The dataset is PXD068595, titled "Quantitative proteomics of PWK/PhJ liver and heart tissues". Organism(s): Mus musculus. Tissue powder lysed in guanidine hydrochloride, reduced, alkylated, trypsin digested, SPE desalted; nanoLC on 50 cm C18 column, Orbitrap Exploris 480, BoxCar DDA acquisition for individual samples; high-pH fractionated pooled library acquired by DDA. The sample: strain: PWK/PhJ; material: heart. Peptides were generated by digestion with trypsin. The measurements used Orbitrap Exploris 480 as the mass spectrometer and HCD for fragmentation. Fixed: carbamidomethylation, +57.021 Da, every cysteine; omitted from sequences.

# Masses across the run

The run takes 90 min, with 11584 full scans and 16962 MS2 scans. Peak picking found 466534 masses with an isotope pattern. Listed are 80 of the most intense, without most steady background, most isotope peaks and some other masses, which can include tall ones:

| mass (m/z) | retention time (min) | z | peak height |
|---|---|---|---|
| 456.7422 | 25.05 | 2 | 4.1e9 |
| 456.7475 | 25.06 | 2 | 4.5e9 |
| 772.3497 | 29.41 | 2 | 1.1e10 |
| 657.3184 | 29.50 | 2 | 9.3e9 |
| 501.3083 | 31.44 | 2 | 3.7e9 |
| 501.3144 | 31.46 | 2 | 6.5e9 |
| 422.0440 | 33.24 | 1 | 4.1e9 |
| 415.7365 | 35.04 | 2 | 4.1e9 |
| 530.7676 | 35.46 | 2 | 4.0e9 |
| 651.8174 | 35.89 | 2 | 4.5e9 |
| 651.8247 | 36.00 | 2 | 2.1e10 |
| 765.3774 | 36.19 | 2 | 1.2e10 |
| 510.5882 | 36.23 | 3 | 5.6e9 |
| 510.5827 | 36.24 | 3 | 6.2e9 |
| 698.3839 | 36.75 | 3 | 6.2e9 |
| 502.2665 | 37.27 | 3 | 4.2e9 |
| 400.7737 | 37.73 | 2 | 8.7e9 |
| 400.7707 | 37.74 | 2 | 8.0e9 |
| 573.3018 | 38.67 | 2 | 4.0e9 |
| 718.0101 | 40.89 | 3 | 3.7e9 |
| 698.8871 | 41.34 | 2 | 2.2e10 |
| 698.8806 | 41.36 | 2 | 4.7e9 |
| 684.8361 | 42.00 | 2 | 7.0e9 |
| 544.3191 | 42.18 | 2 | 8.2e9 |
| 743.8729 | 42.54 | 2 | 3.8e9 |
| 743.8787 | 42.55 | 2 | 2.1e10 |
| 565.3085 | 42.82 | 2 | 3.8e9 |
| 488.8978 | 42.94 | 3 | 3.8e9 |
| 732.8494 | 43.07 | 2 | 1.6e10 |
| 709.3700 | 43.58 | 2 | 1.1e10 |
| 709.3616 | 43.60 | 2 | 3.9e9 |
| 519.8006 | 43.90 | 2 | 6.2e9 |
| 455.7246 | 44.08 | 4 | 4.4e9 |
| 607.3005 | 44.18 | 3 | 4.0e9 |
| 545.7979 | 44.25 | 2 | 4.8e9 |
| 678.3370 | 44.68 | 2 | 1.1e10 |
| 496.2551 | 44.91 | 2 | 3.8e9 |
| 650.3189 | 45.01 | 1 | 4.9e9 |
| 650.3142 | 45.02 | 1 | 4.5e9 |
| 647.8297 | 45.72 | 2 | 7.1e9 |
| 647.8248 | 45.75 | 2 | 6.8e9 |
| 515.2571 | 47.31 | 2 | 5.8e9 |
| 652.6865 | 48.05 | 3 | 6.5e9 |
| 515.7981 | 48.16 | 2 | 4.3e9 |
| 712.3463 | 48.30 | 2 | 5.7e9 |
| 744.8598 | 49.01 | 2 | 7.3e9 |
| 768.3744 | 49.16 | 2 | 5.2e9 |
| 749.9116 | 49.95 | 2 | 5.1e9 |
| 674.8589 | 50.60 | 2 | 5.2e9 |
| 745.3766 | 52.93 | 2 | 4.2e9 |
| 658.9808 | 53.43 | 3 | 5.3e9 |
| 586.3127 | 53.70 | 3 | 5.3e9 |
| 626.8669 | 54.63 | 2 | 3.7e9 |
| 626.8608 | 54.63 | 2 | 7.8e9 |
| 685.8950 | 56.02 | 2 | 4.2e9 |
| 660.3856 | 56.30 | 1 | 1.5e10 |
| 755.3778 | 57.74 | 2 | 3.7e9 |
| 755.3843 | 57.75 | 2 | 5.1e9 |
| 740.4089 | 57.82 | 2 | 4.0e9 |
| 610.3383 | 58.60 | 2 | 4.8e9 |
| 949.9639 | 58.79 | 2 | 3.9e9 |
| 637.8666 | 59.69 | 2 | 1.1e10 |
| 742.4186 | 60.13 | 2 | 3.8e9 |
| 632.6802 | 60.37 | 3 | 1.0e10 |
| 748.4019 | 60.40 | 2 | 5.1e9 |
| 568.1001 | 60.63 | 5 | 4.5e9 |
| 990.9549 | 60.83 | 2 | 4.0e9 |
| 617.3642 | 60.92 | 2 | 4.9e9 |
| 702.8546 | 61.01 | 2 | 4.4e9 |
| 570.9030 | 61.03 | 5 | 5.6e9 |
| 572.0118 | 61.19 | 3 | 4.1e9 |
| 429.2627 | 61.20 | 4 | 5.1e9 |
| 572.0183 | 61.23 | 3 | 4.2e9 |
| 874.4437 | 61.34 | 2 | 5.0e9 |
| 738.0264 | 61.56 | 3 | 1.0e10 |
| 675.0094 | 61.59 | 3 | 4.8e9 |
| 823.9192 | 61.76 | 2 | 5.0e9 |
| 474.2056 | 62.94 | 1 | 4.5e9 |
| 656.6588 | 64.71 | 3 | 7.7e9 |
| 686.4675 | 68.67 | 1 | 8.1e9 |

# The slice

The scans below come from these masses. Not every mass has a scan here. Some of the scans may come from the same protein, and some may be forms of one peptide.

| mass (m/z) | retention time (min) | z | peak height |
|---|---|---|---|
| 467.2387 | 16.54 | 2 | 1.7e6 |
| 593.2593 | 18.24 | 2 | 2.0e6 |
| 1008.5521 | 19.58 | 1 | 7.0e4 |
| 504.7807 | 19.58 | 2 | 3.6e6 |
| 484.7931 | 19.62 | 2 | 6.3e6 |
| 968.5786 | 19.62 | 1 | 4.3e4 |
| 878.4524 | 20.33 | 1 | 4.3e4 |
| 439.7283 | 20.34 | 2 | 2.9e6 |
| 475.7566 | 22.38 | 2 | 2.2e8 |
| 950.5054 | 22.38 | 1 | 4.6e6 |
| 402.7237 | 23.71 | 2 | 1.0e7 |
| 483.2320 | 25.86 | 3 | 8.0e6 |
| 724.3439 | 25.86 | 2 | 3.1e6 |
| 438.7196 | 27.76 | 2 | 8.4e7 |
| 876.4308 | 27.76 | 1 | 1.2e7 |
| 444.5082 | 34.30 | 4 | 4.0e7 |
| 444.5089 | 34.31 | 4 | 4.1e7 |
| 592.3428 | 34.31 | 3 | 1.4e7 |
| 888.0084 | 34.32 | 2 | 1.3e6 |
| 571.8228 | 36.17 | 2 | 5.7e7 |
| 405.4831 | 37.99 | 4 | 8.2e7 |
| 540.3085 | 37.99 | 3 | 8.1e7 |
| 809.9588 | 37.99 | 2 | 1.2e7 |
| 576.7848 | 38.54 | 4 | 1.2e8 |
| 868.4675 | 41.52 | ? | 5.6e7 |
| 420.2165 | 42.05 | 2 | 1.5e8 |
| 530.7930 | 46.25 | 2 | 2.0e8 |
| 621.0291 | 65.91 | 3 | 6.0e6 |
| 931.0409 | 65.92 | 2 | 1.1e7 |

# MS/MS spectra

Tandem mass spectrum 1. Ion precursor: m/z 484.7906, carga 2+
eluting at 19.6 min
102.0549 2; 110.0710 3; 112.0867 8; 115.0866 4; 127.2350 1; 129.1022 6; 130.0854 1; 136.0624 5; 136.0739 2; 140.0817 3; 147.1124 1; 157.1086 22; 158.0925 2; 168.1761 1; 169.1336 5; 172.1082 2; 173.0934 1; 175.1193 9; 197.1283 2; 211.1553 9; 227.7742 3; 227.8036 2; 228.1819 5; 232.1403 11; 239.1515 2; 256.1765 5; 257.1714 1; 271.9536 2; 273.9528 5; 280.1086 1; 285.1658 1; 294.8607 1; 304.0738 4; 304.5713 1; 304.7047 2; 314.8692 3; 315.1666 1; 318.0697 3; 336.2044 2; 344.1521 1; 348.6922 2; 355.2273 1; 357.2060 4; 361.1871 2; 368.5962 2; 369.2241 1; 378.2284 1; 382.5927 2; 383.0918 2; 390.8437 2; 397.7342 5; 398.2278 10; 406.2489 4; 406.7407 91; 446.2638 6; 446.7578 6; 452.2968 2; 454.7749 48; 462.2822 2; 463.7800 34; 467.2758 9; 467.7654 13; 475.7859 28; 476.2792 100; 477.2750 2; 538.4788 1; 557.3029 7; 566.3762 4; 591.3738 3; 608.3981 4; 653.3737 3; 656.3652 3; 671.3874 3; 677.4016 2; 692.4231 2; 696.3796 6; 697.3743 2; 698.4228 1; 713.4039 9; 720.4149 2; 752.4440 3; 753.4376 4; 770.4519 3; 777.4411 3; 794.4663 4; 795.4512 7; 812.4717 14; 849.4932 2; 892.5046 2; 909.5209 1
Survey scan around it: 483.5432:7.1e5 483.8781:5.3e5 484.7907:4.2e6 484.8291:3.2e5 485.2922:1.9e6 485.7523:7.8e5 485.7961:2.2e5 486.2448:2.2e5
Fragment assignments: y1 +R (175.12), y2 +G (232.14), y3 +E (361.19), y6 +PVR (713.40), y6 2+ (357.21), y7 +V (812.47), y7 2+ (406.74), b2 +RV (256.18), b4 +PV (452.30), b5 +R (608.40), b5 2+ (304.70), b6 2+ +E (369.22), b7 +G (794.47), b7 2+ (397.73), y1-H2O (157.11), y1-NH3 (158.09), y3-NH3 (344.15), y6-NH3 (696.38), y6-NH3 2+ (348.69), y7-NH3 (795.45), y7-NH3 2+ (398.23), b2-NH3 (239.15), b3-NH3 (336.20), b5-NH3 (591.37), b6-NH3 (720.41), b7-NH3 (777.44), a2 (228.18), precursor-H2O 2+ (475.79), precursor-NH3 2+ (476.28), int VP-CO (169.13), int VP (197.13), immonium E (102.05), immonium R-NH3 (112.09)
Sequences that fit:
1. RVPVREGR, 0.99
From: Acyl-coenzyme A thioesterase 2, mitochondrial (Acot2, Q9QYR9) (or a close relative)

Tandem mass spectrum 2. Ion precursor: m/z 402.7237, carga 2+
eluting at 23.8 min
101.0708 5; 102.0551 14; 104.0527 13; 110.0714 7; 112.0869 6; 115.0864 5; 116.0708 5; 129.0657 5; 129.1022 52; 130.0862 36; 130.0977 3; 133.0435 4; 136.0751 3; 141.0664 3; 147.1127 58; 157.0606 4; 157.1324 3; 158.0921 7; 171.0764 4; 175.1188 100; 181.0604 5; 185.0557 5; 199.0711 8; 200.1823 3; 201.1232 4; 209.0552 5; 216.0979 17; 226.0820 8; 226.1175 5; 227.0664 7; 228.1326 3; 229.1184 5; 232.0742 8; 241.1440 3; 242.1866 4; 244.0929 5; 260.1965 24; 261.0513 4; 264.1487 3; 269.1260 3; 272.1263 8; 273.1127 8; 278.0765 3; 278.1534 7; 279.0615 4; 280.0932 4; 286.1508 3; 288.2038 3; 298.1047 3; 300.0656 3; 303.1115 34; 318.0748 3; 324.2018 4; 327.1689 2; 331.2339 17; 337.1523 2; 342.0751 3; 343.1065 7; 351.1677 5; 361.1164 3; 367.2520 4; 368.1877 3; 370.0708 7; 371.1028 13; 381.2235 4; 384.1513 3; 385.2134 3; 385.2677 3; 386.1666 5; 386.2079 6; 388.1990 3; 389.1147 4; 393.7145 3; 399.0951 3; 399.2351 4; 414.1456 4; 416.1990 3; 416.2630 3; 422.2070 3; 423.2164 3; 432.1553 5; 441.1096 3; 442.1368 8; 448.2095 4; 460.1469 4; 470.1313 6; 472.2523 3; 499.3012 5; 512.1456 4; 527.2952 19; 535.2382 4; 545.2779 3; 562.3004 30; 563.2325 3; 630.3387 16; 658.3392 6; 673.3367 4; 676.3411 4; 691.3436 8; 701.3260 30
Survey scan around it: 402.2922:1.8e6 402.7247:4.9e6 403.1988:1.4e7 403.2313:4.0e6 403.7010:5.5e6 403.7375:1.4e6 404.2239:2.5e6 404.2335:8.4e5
Fragment assignments: y1 +R (175.12), y2 +L (288.20), y6 (676.34), b4 (386.21), b6 +ML (630.34), y1-NH3 (158.09), y6-H2O (658.34), b4-H2O (368.19), precursor-H2O 2+ (393.71), immonium E (102.06), immonium M (104.05), immonium R-NH3 (112.09)
Sequences that fit:
1. KAGEMLR, 0.80
From: MutS protein homolog 4 (Msh4, Q99MT2), if the peptide is right

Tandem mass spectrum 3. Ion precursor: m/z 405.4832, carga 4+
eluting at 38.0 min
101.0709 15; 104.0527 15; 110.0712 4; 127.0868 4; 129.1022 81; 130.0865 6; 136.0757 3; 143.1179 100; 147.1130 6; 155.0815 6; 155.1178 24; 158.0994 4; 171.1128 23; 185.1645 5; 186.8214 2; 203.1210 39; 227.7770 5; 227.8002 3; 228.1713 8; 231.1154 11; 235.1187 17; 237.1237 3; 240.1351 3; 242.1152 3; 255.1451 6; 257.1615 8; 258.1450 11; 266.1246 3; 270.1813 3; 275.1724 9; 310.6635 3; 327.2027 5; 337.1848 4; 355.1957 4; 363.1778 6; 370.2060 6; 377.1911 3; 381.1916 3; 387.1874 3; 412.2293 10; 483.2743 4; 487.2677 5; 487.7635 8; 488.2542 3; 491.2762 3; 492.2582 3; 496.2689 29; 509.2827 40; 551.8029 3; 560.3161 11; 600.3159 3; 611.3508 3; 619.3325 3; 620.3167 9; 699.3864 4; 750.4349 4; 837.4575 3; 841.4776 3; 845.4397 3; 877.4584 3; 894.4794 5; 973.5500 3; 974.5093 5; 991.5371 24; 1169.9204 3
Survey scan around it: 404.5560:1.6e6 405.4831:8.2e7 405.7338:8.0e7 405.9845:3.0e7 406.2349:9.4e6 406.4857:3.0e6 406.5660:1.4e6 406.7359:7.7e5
Fragment assignments: y1 +K (147.11), y2 +Q (275.17), y3 +H (412.23), y4 +P (509.28), y4 2+ (255.15), y7 +SIQ (837.46), y8 +G (894.48), y9 +P (991.54), y9 2+ (496.27), y10 2+ +K (560.32), b2 +GL (171.11), b3 +V (270.18), y1-H2O (129.10), y1-NH3 (130.09), y2-H2O (257.16), y2-NH3 (258.15), y4-H2O (491.28), y4-NH3 (492.26), y5-NH3 (620.32), y5-NH3 2+ (310.66), y8-NH3 (877.46), y9-NH3 (974.51), y9-H2O 2+ (487.27), y10-NH3 2+ (551.80), b10-NH3 2+ (483.27), a2 (143.12), int PG-CO (127.09), int PG (155.08), int VM-CO (203.12), int VK (228.17), int VM (231.12), int PH (235.12), int PGS (242.12), int HQ (266.12), int PGSI (355.20), int QPH (363.18), int KPGS (370.21), immonium Q (101.07), immonium M (104.05), immonium H (110.07)
Sequences that fit:
1. GLVMVKPGSIQPHQK, 0.99
From: Elongation factor Tu, mitochondrial (Tufm, Q8BFR5)

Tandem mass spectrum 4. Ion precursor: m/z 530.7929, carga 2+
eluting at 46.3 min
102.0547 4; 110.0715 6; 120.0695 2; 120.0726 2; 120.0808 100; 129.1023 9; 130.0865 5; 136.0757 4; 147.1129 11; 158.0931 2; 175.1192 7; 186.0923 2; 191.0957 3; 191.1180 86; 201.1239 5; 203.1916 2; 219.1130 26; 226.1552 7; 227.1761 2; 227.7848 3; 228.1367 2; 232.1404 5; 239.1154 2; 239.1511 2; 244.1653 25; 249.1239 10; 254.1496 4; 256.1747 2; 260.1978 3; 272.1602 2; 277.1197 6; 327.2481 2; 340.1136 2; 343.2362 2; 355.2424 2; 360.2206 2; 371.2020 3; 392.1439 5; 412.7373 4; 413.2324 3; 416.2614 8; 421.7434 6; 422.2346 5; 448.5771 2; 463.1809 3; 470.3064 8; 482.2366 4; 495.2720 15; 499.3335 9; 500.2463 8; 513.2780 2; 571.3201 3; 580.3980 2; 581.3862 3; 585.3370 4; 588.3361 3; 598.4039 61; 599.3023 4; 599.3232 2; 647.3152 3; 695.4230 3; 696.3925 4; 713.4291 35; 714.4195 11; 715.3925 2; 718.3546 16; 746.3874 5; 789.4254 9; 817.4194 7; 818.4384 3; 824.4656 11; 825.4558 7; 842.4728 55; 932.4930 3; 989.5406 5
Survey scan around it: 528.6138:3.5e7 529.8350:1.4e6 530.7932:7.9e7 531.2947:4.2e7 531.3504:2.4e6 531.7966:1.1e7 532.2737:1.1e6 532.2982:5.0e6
Fragment assignments: y1 +K (147.11), y2 +P (244.17), y3 +V (343.24), y4 +R (499.33), y5 +V (598.40), y6 +D (713.43), y7 +E (842.47), y7 2+ (421.74), y8 +F (989.54), y8 2+ (495.27), b2 +AF (219.11), b4 +ED (463.18), b6 +VR (718.35), b7 +V (817.42), y1-H2O (129.10), y1-NH3 (130.09), y2-H2O (226.16), y6-H2O (695.42), y7-H2O (824.47), y7-H2O 2+ (412.74), a2 (191.12), a7 (789.43), int FE-CO (249.12), int VR (256.17), int FE (277.12), int VRV (355.24), int DVR (371.20), int FED (392.14), int EDVR (500.25), immonium E (102.05), immonium F (120.08)
Sequences that fit:
1. AFEDVRVPK, 0.99
From: Medium-chain specific acyl-CoA dehydrogenase, mitochondrial (Acadm, P45952)

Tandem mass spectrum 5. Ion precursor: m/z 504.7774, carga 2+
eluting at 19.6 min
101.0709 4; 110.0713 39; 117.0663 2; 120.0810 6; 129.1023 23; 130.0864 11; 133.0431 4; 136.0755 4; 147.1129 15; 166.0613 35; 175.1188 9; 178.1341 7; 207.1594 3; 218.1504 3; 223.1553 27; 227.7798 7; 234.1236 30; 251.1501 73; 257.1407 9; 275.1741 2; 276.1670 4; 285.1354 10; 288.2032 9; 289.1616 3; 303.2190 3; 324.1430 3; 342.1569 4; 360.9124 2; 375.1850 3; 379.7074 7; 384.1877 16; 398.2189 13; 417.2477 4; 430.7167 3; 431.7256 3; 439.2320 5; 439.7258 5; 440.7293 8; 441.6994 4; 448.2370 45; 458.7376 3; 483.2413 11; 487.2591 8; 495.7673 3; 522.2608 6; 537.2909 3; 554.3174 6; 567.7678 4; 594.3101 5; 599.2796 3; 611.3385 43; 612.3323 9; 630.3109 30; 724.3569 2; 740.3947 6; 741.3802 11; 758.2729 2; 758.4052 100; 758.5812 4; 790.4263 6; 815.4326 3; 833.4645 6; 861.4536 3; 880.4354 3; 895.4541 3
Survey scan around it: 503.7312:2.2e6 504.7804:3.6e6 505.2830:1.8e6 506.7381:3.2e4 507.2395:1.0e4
Fragment assignments: y1 +K (147.11), y4 +HNR (554.32), y5 +G (611.34), y6 +F (758.41), y6 2+ (379.71), y7 2+ +H (448.24), b2 +LH (251.15), b3 +F (398.22), b7 2+ (431.73), y1-H2O (129.10), y1-NH3 (130.09), y4-NH3 (537.29), y5-NH3 (594.31), y6-NH3 (741.38), y7-NH3 2+ (439.73), a2 (223.16), precursor-H2O 2+ (495.77), int HF-CO (257.14), int HF (285.14), int HFG (342.16), immonium H (110.07), immonium F (120.08)
Sequences that fit:
1. LHFGHNRK, 0.99
From: Electrogenic aspartate/glutamate antiporter SLC25A12, mitochondrial (Slc25a12, Q8BH59)

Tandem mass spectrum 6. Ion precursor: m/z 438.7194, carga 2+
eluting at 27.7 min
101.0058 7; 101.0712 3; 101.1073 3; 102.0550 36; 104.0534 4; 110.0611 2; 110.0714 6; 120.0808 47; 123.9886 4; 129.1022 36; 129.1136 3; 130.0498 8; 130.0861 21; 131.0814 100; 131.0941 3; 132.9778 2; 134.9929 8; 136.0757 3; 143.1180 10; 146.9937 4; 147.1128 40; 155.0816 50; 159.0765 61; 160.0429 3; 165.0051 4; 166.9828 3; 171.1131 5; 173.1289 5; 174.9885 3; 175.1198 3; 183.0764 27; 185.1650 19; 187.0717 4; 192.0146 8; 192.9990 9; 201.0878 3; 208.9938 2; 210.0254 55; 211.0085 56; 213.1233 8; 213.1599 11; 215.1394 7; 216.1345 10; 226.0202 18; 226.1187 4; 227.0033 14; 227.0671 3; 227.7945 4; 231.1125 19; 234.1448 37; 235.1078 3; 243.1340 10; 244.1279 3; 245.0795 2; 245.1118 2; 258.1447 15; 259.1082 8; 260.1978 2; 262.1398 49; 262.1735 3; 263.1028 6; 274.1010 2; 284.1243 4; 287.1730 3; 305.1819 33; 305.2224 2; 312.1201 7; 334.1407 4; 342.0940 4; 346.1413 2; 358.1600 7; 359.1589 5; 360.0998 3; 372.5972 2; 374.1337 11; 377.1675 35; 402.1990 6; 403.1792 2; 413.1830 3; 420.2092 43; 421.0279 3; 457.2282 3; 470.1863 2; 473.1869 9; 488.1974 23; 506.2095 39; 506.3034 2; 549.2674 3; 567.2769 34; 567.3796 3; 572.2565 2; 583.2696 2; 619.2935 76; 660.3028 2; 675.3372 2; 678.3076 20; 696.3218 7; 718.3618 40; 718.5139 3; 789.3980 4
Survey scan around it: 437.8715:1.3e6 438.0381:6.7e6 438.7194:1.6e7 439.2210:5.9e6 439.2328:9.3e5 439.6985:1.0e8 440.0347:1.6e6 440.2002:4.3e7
Fragment assignments: y1 +K (147.11), y2 +D (262.14), y3 +D (377.17), y4 +E (506.21), y5 +L (619.29), y6 +V (718.36), y7 +A (789.40), b2 +SA (159.08), b3 +V (258.14), y1-H2O (129.10), y1-NH3 (130.09), y2-H2O (244.13), y2-NH3 (245.11), y3-H2O (359.16), y4-H2O (488.20), a2 (131.08), int LED (358.16), int VLED (457.23), int LEDD (473.19), immonium K (101.11), immonium E (102.06)
Sequences that fit:
1. SAVLEDDK, 0.99
From: Long-chain-fatty-acid--CoA ligase 1 (Acsl1, P41216)

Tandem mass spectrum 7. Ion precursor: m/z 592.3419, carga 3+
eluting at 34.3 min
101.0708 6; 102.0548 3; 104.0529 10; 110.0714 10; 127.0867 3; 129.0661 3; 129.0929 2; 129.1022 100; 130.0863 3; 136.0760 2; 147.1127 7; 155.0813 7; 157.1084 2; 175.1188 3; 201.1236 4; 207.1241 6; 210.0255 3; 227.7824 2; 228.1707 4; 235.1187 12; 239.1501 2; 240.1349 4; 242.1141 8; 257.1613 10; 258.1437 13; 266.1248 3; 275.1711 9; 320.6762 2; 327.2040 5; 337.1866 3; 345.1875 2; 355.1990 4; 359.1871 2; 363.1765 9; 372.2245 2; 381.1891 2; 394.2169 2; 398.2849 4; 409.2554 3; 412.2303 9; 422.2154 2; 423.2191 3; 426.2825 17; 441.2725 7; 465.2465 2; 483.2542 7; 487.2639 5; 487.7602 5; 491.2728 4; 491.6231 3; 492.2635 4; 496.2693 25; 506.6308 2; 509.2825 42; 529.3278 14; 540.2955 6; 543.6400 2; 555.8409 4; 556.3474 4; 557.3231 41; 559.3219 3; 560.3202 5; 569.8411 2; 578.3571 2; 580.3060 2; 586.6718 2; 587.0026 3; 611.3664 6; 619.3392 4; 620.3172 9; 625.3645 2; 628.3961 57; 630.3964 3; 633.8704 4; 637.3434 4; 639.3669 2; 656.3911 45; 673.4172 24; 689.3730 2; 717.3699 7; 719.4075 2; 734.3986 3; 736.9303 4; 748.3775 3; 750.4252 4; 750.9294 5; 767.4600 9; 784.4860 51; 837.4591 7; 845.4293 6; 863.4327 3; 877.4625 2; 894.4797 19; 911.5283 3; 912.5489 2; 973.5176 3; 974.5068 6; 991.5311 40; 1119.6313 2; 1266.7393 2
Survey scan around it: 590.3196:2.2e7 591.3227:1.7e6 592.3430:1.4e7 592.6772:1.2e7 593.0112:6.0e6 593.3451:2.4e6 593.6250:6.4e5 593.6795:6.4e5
Compared with scan 3, the neutral mass is about 156.10 Da heavier. Shared peaks include that scan's y2, y3, y4, y7, y8, y9, y9 2+ and y10 2+. Moved by the same mass: scan 3's b3 to 426.28 (b4 here).
Fragment assignments: y1 +K (147.11), y2 +Q (275.17), y3 +H (412.23), y4 +P (509.28), y5 +Q (637.34), y6 +I (750.43), y7 +S (837.46), y8 +G (894.48), y9 +P (991.53), y9 2+ (496.27), y10 +K (1119.63), y10 2+ (560.32), b4 (426.28), b5 +M (557.32), b6 +V (656.39), b7 +K (784.49), b8 2+ +P (441.27), b11 2+ +GSI (569.84), b12 +Q (1266.74), b12 2+ (633.87), b14 2+ +PH (750.93), y1-H2O (129.10), y1-NH3 (130.09), y2-H2O (257.16), y2-NH3 (258.14), y3-H2O (394.22), y4-H2O (491.27), y5-NH3 (620.32), y9-H2O (973.52), y9-NH3 (974.51), y9-H2O 2+ (487.26), y9-NH3 2+ (487.76), b4-NH3 (409.26), b5-NH3 (540.30), b6-NH3 (639.37), b7-NH3 (767.46), a4 (398.28), a5 (529.33), a6 (628.40), precursor-NH3 3+ (586.67), int PG-CO (127.09), int PG (155.08), int SI (201.12), int PH-CO (207.12), int VK (228.17), int PH (235.12), int PGS (242.11), int HQ (266.12), int PGSI (355.20), int QPH (363.18), int PGSIQ (483.25), int PGSIQP (580.31), immonium Q (101.07), immonium M (104.05), immonium H (110.07), precursor-NH3 3+ M+1 (587.00)
Sequences that fit:
1. RGLVMVKPGSIQPHQK, 0.99
From: Elongation factor Tu, mitochondrial (Tufm, Q8BFR5)

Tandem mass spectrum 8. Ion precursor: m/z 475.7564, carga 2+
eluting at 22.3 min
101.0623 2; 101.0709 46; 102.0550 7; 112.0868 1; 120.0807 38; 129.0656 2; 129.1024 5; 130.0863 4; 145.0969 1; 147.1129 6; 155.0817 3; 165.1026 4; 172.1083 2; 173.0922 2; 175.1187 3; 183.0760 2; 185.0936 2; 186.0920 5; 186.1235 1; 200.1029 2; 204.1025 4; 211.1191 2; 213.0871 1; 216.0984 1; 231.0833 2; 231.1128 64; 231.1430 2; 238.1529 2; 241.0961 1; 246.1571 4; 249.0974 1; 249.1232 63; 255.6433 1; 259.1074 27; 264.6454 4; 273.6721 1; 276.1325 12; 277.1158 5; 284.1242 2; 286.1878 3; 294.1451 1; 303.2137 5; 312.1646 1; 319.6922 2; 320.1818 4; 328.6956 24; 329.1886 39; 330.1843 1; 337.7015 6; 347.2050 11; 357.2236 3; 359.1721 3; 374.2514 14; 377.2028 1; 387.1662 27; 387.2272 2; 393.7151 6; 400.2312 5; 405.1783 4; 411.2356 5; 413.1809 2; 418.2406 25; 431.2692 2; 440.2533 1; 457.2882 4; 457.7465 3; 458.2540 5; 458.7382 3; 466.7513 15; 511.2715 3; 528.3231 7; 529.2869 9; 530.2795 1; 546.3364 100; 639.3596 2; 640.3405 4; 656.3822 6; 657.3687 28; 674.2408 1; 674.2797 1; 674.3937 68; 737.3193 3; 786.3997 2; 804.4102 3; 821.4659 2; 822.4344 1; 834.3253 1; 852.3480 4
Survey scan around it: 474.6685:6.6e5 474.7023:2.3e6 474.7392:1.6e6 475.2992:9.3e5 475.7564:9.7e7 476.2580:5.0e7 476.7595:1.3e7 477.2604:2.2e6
Fragment assignments: y1 +K (147.11), y2 +R (303.21), y3 +A (374.25), y4 2+ +T (238.15), y5 +A (546.34), y5 2+ (273.67), y6 +Q (674.39), y6 2+ (337.70), y7 +F (821.47), y7 2+ (411.24), b2 +EF (277.12), b3 +Q (405.18), y1-H2O (129.10), y1-NH3 (130.09), y2-NH3 (286.19), y3-NH3 (357.22), y4-H2O (457.29), y5-H2O (528.32), y6-H2O (656.38), y6-NH3 (657.37), y6-H2O 2+ (328.70), y6-NH3 2+ (329.19), b2-H2O (259.11), b3-H2O (387.17), a1 (102.06), a2 (249.12), precursor-H2O 2+ (466.75), int AT-CO (145.10), int AT-H2O (155.08), int QA-CO (172.11), int AT (173.09), int QA (200.10), int FQ (276.13), int ATAR (400.23), immonium Q (101.07), immonium R-NH3 (112.09), immonium F (120.08)
Sequences that fit:
1. EFQATARK, 0.99
From: Medium-chain specific acyl-CoA dehydrogenase, mitochondrial (Acadm, P45952)

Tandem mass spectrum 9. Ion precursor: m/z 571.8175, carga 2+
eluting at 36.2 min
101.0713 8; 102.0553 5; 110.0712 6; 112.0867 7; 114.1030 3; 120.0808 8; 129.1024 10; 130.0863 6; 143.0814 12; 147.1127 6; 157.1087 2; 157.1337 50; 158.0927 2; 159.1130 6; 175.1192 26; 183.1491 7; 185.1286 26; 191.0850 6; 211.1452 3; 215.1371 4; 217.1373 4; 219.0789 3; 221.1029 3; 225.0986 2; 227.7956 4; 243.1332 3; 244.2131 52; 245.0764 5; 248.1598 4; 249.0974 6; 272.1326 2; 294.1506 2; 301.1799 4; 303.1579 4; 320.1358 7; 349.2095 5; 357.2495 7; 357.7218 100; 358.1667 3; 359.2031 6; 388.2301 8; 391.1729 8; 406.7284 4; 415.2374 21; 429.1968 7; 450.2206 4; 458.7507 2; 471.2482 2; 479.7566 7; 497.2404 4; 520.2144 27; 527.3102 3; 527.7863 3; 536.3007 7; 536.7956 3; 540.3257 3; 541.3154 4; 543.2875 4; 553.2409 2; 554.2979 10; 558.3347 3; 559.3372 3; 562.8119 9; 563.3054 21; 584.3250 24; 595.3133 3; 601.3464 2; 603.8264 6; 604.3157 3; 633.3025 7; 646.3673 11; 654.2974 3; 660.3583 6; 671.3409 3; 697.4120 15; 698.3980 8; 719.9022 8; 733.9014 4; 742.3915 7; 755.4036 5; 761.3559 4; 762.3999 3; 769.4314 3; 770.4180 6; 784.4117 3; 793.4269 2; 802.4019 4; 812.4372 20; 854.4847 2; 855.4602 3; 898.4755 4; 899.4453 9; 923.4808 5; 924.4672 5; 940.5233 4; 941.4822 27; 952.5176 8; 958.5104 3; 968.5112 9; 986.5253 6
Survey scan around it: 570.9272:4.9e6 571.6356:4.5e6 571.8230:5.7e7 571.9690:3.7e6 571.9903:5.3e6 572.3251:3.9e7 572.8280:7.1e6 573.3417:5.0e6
Fragment assignments: y1 +R (175.12), y3 +VN (388.23), y5 +GR (601.35), y5 2+ (301.18), y6 2+ +L (357.72), y7 2+ +D (415.24), y8 +E (958.51), y8 2+ (479.76), y9 2+ +L (536.30), b2 +AL (185.13), b4 +ED (429.20), b7 +LGR (755.40), b8 +V (854.48), b9 +N (968.51), y1-H2O (157.11), y1-NH3 (158.09), y2-NH3 (272.13), y4-NH3 (527.31), y5-NH3 (584.33), y6-NH3 (697.41), y6-NH3 2+ (349.21), y7-NH3 (812.44), y7-NH3 2+ (406.73), y8-NH3 (941.48), y8-NH3 2+ (471.25), y9-NH3 2+ (527.79), a2 (157.13), a9 (940.52), precursor-H2O 2+ (562.81), precursor-NH3 2+ (563.31), int LE-CO (215.14), int LE (243.13), int ED (245.08), immonium E (102.06), immonium R-NH3 (112.09)
Sequences that fit:
1. ALEDLGRVNR, 0.99
From: Long-chain-fatty-acid--CoA ligase 1 (Acsl1, P41216)

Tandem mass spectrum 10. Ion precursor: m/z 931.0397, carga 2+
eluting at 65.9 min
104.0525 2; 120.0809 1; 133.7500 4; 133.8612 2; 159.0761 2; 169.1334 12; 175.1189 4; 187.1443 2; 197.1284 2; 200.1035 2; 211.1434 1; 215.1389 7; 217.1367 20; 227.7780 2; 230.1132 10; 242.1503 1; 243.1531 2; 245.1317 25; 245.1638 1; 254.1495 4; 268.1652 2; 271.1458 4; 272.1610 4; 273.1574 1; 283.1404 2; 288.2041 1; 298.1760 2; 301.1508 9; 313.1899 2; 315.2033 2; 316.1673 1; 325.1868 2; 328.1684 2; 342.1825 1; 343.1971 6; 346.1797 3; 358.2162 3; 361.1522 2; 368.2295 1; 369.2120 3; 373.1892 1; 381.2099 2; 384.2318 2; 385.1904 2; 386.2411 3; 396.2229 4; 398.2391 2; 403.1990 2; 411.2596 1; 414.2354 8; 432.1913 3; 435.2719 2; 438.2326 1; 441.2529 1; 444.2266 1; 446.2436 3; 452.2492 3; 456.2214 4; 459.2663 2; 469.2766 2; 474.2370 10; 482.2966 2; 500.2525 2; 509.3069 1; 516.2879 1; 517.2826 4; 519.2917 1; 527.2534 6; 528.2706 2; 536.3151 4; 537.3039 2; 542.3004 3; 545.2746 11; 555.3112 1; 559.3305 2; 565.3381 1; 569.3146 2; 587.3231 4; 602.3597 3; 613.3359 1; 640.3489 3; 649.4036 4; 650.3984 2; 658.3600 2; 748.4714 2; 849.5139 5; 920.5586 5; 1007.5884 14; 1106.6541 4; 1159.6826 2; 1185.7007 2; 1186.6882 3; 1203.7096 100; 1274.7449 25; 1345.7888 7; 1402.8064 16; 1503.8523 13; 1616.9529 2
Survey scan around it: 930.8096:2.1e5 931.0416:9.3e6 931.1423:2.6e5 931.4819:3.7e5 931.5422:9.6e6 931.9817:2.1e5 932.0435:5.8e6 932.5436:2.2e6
Fragment assignments: y1 +R (175.12), y2 +L (288.20), y3 +F (435.27), y4 +T (536.32), y5 +L (649.40), y6 +V (748.47), y7 +T (849.51), y8 +A (920.56), y9 +S (1007.59), y10 +V (1106.65), y11 +P (1203.71), y11 2+ (602.36), y12 +A (1274.74), y13 +A (1345.79), y14 +G (1402.81), y15 +T (1503.85), y16 +I (1616.95), b2 +LM (245.13), b3 +I (358.22), b4 +T (459.27), b5 +G (516.29), b6 +A (587.32), b7 +A (658.36), y4-NH3 (519.29), y11-H2O (1185.70), y11-NH3 (1186.69), b4-H2O (441.25), b6-H2O (569.31), b7-H2O (640.35), a2 (217.14), a6 (559.33), int TG (159.08), int PV-CO (169.13), int IT-CO (187.14), int PV (197.13), int GAA (200.10), int IT (215.14), int TGA (230.11), int ITG-H2O (254.15), int APV (268.17), int ITG (272.16), int TGAA (301.15), int MIT-H2O (328.17), int ITGA (343.20), int MIT (346.18), int MITG (403.20), int PVSATV (555.31), immonium M (104.05), immonium F (120.08)
Sequences that fit:
1. LMITGAAPVSATVLTFLR, 0.90
From: Long-chain-fatty-acid--CoA ligase 1 (Acsl1, P41216)

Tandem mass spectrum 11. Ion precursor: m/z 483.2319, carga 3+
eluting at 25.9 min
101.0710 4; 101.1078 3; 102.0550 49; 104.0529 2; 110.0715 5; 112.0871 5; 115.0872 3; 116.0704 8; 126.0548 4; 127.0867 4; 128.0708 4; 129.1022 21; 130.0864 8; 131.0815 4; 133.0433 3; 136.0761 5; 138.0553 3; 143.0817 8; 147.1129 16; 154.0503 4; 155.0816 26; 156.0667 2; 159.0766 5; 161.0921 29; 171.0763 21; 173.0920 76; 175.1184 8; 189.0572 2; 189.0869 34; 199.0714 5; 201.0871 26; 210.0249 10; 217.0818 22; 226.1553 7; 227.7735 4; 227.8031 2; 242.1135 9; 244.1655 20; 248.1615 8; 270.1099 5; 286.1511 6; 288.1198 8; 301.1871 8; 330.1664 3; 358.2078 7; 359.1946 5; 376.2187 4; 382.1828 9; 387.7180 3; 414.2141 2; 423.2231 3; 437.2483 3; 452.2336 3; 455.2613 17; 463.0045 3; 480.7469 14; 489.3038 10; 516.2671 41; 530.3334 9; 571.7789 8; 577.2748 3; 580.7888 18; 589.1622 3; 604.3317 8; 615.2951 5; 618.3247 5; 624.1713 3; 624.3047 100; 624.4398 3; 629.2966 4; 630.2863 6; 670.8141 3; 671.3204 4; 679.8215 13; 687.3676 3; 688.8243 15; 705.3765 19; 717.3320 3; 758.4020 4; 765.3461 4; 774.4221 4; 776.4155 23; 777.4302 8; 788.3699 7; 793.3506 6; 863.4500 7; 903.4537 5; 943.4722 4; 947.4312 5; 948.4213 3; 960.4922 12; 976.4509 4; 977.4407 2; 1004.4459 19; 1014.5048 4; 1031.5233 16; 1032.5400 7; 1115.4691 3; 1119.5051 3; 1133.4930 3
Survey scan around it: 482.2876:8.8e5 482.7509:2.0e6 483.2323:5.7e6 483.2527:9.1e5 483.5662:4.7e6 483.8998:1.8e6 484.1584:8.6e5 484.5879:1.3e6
Fragment assignments: y1 +K (147.11), y2 +P (244.17), y3 +G (301.19), y4 +G (358.21), y5 +P (455.26), y6 +Y (618.32), y7 +R (774.42), y7 2+ (387.72), y8 2+ +E (452.23), y9 +G (960.49), y9 2+ (480.75), y10 +A (1031.52), y10 2+ (516.27), y11 2+ +E (580.79), y12 2+ +S (624.30), y13 2+ +E (688.82), b2 +AE (201.09), b3 +S (288.12), y1-H2O (129.10), y1-NH3 (130.09), y2-H2O (226.16), y9-NH3 (943.47), y10-NH3 (1014.50), y11-H2O 2+ (571.78), y12-H2O 2+ (615.30), y13-H2O 2+ (679.82), b3-H2O (270.11), a2 (173.09), int PG-CO (127.09), int PG (155.08), int ES-CO (189.09), int ES-H2O (199.07), int ES (217.08), int ER (286.15), immonium K (101.11), immonium E (102.06), immonium R-NH3 (112.09), immonium Y (136.08)
Sequences that fit:
1. AESEAGERYPGGPK, 0.99
From: Sorbin and SH3 domain containing 1 (Sorbs1, A0A5F8MPJ2)

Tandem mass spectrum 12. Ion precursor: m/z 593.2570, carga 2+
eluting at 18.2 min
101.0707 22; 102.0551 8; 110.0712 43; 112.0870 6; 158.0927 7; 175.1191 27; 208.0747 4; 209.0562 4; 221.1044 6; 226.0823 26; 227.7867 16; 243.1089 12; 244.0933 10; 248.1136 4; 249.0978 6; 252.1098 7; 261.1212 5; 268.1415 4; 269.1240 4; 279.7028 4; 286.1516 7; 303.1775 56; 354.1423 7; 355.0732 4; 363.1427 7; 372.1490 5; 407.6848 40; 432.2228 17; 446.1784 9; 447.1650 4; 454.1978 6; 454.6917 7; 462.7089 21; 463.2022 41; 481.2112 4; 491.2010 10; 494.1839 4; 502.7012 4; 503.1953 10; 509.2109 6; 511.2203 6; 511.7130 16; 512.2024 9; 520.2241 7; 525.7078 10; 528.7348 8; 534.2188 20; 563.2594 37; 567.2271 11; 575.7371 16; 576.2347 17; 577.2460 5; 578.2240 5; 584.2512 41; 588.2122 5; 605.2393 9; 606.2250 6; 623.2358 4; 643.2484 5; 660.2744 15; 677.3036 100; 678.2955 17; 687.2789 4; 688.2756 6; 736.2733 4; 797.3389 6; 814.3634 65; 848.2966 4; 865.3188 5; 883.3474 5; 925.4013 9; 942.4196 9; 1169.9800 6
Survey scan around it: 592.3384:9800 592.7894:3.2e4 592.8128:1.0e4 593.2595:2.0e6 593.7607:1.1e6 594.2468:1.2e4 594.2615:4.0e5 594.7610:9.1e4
Fragment assignments: y1 +R (175.12), y2 +Q (303.18), y3 +E (432.22), y4 +M (563.26), y5 +N (677.30), y6 +H (814.36), y6 2+ (407.68), y7 +Q (942.42), y8 2+ +N (528.73), b2 +EN (244.09), b3 +Q (372.15), b4 +H (509.21), y1-NH3 (158.09), y2-NH3 (286.15), y5-NH3 (660.27), y6-NH3 (797.34), y7-NH3 (925.40), y7-H2O 2+ (462.71), y7-NH3 2+ (463.20), y8-NH3 2+ (520.22), b2-H2O (226.08), b3-H2O (354.14), b4-H2O (491.20), b5-H2O (605.24), b5-NH3 (606.23), b7-H2O (865.32), a1 (102.06), precursor-H2O 2+ (584.25), int NQ (243.11), int HN (252.11), int NMEQ (503.20), immonium Q (101.07), immonium H (110.07), immonium R-NH3 (112.09)
Sequences that fit:
1. ENQHNMEQR, 0.99
From: Caveolae-associated protein 2 (Cavin2, Q63918)

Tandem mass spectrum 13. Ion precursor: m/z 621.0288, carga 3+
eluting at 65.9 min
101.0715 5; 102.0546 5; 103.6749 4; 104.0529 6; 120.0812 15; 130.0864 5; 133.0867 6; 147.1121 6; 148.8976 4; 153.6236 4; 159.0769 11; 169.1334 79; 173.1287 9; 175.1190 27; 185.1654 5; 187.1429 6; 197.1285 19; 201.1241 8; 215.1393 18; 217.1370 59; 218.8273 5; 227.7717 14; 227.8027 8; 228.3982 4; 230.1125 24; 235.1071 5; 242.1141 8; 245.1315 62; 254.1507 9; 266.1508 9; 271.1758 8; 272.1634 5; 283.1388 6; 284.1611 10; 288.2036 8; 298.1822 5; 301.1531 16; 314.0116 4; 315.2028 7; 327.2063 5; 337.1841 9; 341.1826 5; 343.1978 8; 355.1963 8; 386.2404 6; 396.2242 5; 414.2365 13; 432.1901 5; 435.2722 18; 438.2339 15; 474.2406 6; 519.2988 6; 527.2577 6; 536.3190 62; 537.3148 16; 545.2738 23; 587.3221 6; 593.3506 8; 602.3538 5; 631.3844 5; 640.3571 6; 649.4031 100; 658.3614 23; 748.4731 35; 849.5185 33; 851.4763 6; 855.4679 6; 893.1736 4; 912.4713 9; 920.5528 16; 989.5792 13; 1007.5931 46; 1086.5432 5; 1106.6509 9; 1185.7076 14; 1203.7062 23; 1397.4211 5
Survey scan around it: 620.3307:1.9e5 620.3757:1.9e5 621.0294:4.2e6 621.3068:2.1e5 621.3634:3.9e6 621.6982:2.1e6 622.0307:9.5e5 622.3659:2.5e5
Same neutral mass as scan 10, at another charge and at about the same time. Recurring here: that scan's y5, y6, y7, y8, y9, y10, y11 and y11 2+.
Fragment assignments: y1 +R (175.12), y2 +L (288.20), y3 +F (435.27), y4 +T (536.32), y5 +L (649.40), y6 +V (748.47), y7 +T (849.52), y8 +A (920.55), y9 +S (1007.59), y10 +V (1106.65), y11 +P (1203.71), y11 2+ (602.35), b2 +LM (245.13), b6 (587.32), b7 +A (658.36), y2-NH3 (271.18), y4-NH3 (519.30), y5-H2O (631.38), y9-H2O (989.58), y11-H2O (1185.71), y11-H2O 2+ (593.35), b7-H2O (640.36), a2 (217.14), int TG (159.08), int PV-CO (169.13), int TV-CO (173.13), int IT-CO (187.14), int PV (197.13), int TV (201.12), int IT (215.14), int TGA (230.11), int PVS-H2O (266.15), int PVS (284.16), int TGAA (301.15), int ITGA (343.20), int APVS (355.20), immonium M (104.05), immonium F (120.08)
Sequences that fit:
1. LMITGAAPVSATVLTFLR, 0.99
From: Long-chain-fatty-acid--CoA ligase 1 (Acsl1, P41216)

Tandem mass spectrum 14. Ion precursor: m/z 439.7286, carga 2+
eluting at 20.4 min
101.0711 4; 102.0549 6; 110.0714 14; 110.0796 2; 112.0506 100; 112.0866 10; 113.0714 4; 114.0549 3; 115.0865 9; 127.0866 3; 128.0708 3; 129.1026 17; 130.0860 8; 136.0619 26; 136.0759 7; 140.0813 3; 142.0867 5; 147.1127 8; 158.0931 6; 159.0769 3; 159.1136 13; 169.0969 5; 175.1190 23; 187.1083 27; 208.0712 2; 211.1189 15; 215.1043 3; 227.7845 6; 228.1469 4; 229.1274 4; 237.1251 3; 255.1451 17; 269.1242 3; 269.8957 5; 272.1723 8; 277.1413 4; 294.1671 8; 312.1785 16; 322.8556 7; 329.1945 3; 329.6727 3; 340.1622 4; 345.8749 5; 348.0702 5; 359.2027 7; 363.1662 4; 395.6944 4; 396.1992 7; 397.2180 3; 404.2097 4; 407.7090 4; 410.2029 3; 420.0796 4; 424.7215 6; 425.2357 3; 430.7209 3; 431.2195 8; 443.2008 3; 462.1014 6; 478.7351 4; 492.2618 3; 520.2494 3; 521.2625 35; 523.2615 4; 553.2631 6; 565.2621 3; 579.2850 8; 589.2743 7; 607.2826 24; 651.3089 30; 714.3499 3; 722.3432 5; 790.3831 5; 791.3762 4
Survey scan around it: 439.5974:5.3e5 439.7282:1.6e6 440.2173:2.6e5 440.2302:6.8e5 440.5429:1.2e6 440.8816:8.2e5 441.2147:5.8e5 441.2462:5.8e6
Fragment assignments: y1 +R (175.12), y2 +P (272.17), y3 +S (359.20), y5 +EY (651.31), y6 2+ +R (404.21), b2 +AR (228.15), b4 +EY (520.25), b5 +S (607.28), y1-NH3 (158.09), y2-NH3 (255.15), y6-NH3 (790.38), y6-NH3 2+ (395.69), b2-NH3 (211.12), b3-NH3 (340.16), b5-H2O (589.27), a3 (329.19), a5 (579.29), precursor-H2O 2+ (430.72), precursor-NH3 2+ (431.22), immonium E (102.05), immonium R-NH3 (112.09), immonium Y (136.08)
Sequences that fit:
1. AREYSPR, 0.99
From: Holocytochrome c-type synthase (Hccs, P53702)

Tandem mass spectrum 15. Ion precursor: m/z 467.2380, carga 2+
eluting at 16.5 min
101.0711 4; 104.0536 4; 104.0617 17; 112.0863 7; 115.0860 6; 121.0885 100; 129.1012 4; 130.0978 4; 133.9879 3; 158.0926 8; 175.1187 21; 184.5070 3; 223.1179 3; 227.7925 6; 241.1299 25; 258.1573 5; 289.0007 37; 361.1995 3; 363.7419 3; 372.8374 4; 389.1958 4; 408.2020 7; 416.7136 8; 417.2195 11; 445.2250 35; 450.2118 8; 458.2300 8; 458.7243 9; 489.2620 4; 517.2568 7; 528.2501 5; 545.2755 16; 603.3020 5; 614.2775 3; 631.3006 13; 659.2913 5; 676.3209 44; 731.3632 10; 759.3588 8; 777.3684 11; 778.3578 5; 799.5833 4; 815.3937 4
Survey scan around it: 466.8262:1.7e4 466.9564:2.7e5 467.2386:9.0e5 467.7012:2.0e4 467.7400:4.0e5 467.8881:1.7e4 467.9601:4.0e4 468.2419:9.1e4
Fragment assignments: y1 +R (175.12), y3 +NQ (417.22), y4 +Q (545.28), y5 +M (676.32), y6 2+ +R (416.71), b2 +TR (258.16), b3 +M (389.20), b4 +Q (517.26), b5 +N (631.30), b6 +Q (759.36), y1-NH3 (158.09), y4-NH3 (528.25), y5-NH3 (659.29), y6-NH3 (815.39), y6-NH3 2+ (408.20), b2-NH3 (241.13), b5-NH3 (614.28), a3 (361.20), a4 (489.26), a5 (603.30), a6 (731.36), precursor-H2O 2+ (458.23), precursor-NH3 2+ (458.72), immonium Q (101.07), immonium M (104.05), immonium R-NH3 (112.09)
Sequences that fit:
1. TRMQNQR, 0.99
From: Electrogenic aspartate/glutamate antiporter SLC25A12, mitochondrial (Slc25a12, Q8BH59) (or a close relative)

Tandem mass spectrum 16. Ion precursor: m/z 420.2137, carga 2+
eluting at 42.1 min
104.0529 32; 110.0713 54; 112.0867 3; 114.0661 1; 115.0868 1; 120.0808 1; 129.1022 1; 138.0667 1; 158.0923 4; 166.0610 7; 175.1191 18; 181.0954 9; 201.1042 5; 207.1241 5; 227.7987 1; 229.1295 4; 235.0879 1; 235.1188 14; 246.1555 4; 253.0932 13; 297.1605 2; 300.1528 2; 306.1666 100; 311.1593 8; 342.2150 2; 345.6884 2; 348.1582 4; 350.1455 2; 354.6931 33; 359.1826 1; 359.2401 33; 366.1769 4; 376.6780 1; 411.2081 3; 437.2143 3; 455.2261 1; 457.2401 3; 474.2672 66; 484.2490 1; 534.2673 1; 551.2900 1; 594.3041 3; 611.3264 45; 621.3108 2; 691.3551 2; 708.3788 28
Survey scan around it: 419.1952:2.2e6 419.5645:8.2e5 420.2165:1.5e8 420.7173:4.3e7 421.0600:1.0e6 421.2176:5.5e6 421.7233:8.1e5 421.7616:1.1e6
Fragment assignments: none
Sequences that fit: unassigned

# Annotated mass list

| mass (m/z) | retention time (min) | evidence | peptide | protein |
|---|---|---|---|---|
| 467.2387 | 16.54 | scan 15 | TRMQNQR | Slc25a12 (or a close relative) |
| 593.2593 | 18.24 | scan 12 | ENQHNMEQR | Cavin2 |
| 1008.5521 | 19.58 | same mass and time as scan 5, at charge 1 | LHFGHNRK | Slc25a12 |
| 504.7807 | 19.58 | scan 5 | LHFGHNRK | Slc25a12 |
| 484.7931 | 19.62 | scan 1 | RVPVREGR | Acot2 (or a close relative) |
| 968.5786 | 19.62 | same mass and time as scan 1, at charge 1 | RVPVREGR | Acot2 (or a close relative) |
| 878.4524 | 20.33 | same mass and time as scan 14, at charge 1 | AREYSPR | Hccs |
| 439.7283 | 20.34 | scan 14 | AREYSPR | Hccs |
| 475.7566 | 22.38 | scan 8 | EFQATARK | Acadm |
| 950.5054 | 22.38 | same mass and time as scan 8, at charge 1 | EFQATARK | Acadm |
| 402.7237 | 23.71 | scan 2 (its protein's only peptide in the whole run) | KAGEMLR (uncertain) | Msh4, if the peptide is right (rests on one peptide) |
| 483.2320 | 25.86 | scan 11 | AESEAGERYPGGPK | Sorbs1 |
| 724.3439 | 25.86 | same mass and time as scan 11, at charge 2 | AESEAGERYPGGPK | Sorbs1 |
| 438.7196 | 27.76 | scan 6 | SAVLEDDK | Acsl1 |
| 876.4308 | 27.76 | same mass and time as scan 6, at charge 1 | SAVLEDDK | Acsl1 |
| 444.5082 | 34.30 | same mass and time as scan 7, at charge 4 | RGLVMVKPGSIQPHQK | Tufm |
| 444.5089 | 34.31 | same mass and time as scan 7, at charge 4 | RGLVMVKPGSIQPHQK | Tufm |
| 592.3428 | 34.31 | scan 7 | RGLVMVKPGSIQPHQK | Tufm |
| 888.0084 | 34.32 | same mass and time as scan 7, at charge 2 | RGLVMVKPGSIQPHQK | Tufm |
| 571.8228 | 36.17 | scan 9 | ALEDLGRVNR | Acsl1 |
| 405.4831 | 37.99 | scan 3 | GLVMVKPGSIQPHQK | Tufm |
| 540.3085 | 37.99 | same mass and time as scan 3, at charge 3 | GLVMVKPGSIQPHQK | Tufm |
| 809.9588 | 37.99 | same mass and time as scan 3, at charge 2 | GLVMVKPGSIQPHQK | Tufm |
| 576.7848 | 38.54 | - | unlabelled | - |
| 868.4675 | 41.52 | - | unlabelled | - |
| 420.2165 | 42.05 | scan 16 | unlabelled | - |
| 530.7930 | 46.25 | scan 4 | AFEDVRVPK | Acadm |
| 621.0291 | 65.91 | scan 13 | LMITGAAPVSATVLTFLR | Acsl1 |
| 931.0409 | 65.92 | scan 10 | LMITGAAPVSATVLTFLR | Acsl1 |

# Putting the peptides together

- Scans 3 and 7: 2 peptides of Elongation factor Tu, mitochondrial (Tufm, Q8BFR5). These scans cover residues 336-351 of its 452 residues.
- Scans 4 and 8: 2 peptides of Medium-chain specific acyl-CoA dehydrogenase, mitochondrial (Acadm, P45952). These scans cover residues 47-54 and 251-259 of its 421 residues.
- Scans 5 and 15: 2 peptides of Electrogenic aspartate/glutamate antiporter SLC25A12, mitochondrial (Slc25a12, Q8BH59). These scans cover residues 135-142 and 352-358 of its 677 residues. 1 of the peptides could also come from a close relative.
- Scans 6, 9, 10 and 13: 3 peptides of Long-chain-fatty-acid--CoA ligase 1 (Acsl1, P41216). These scans cover residues 74-81, 251-260 and 431-448 of its 699 residues.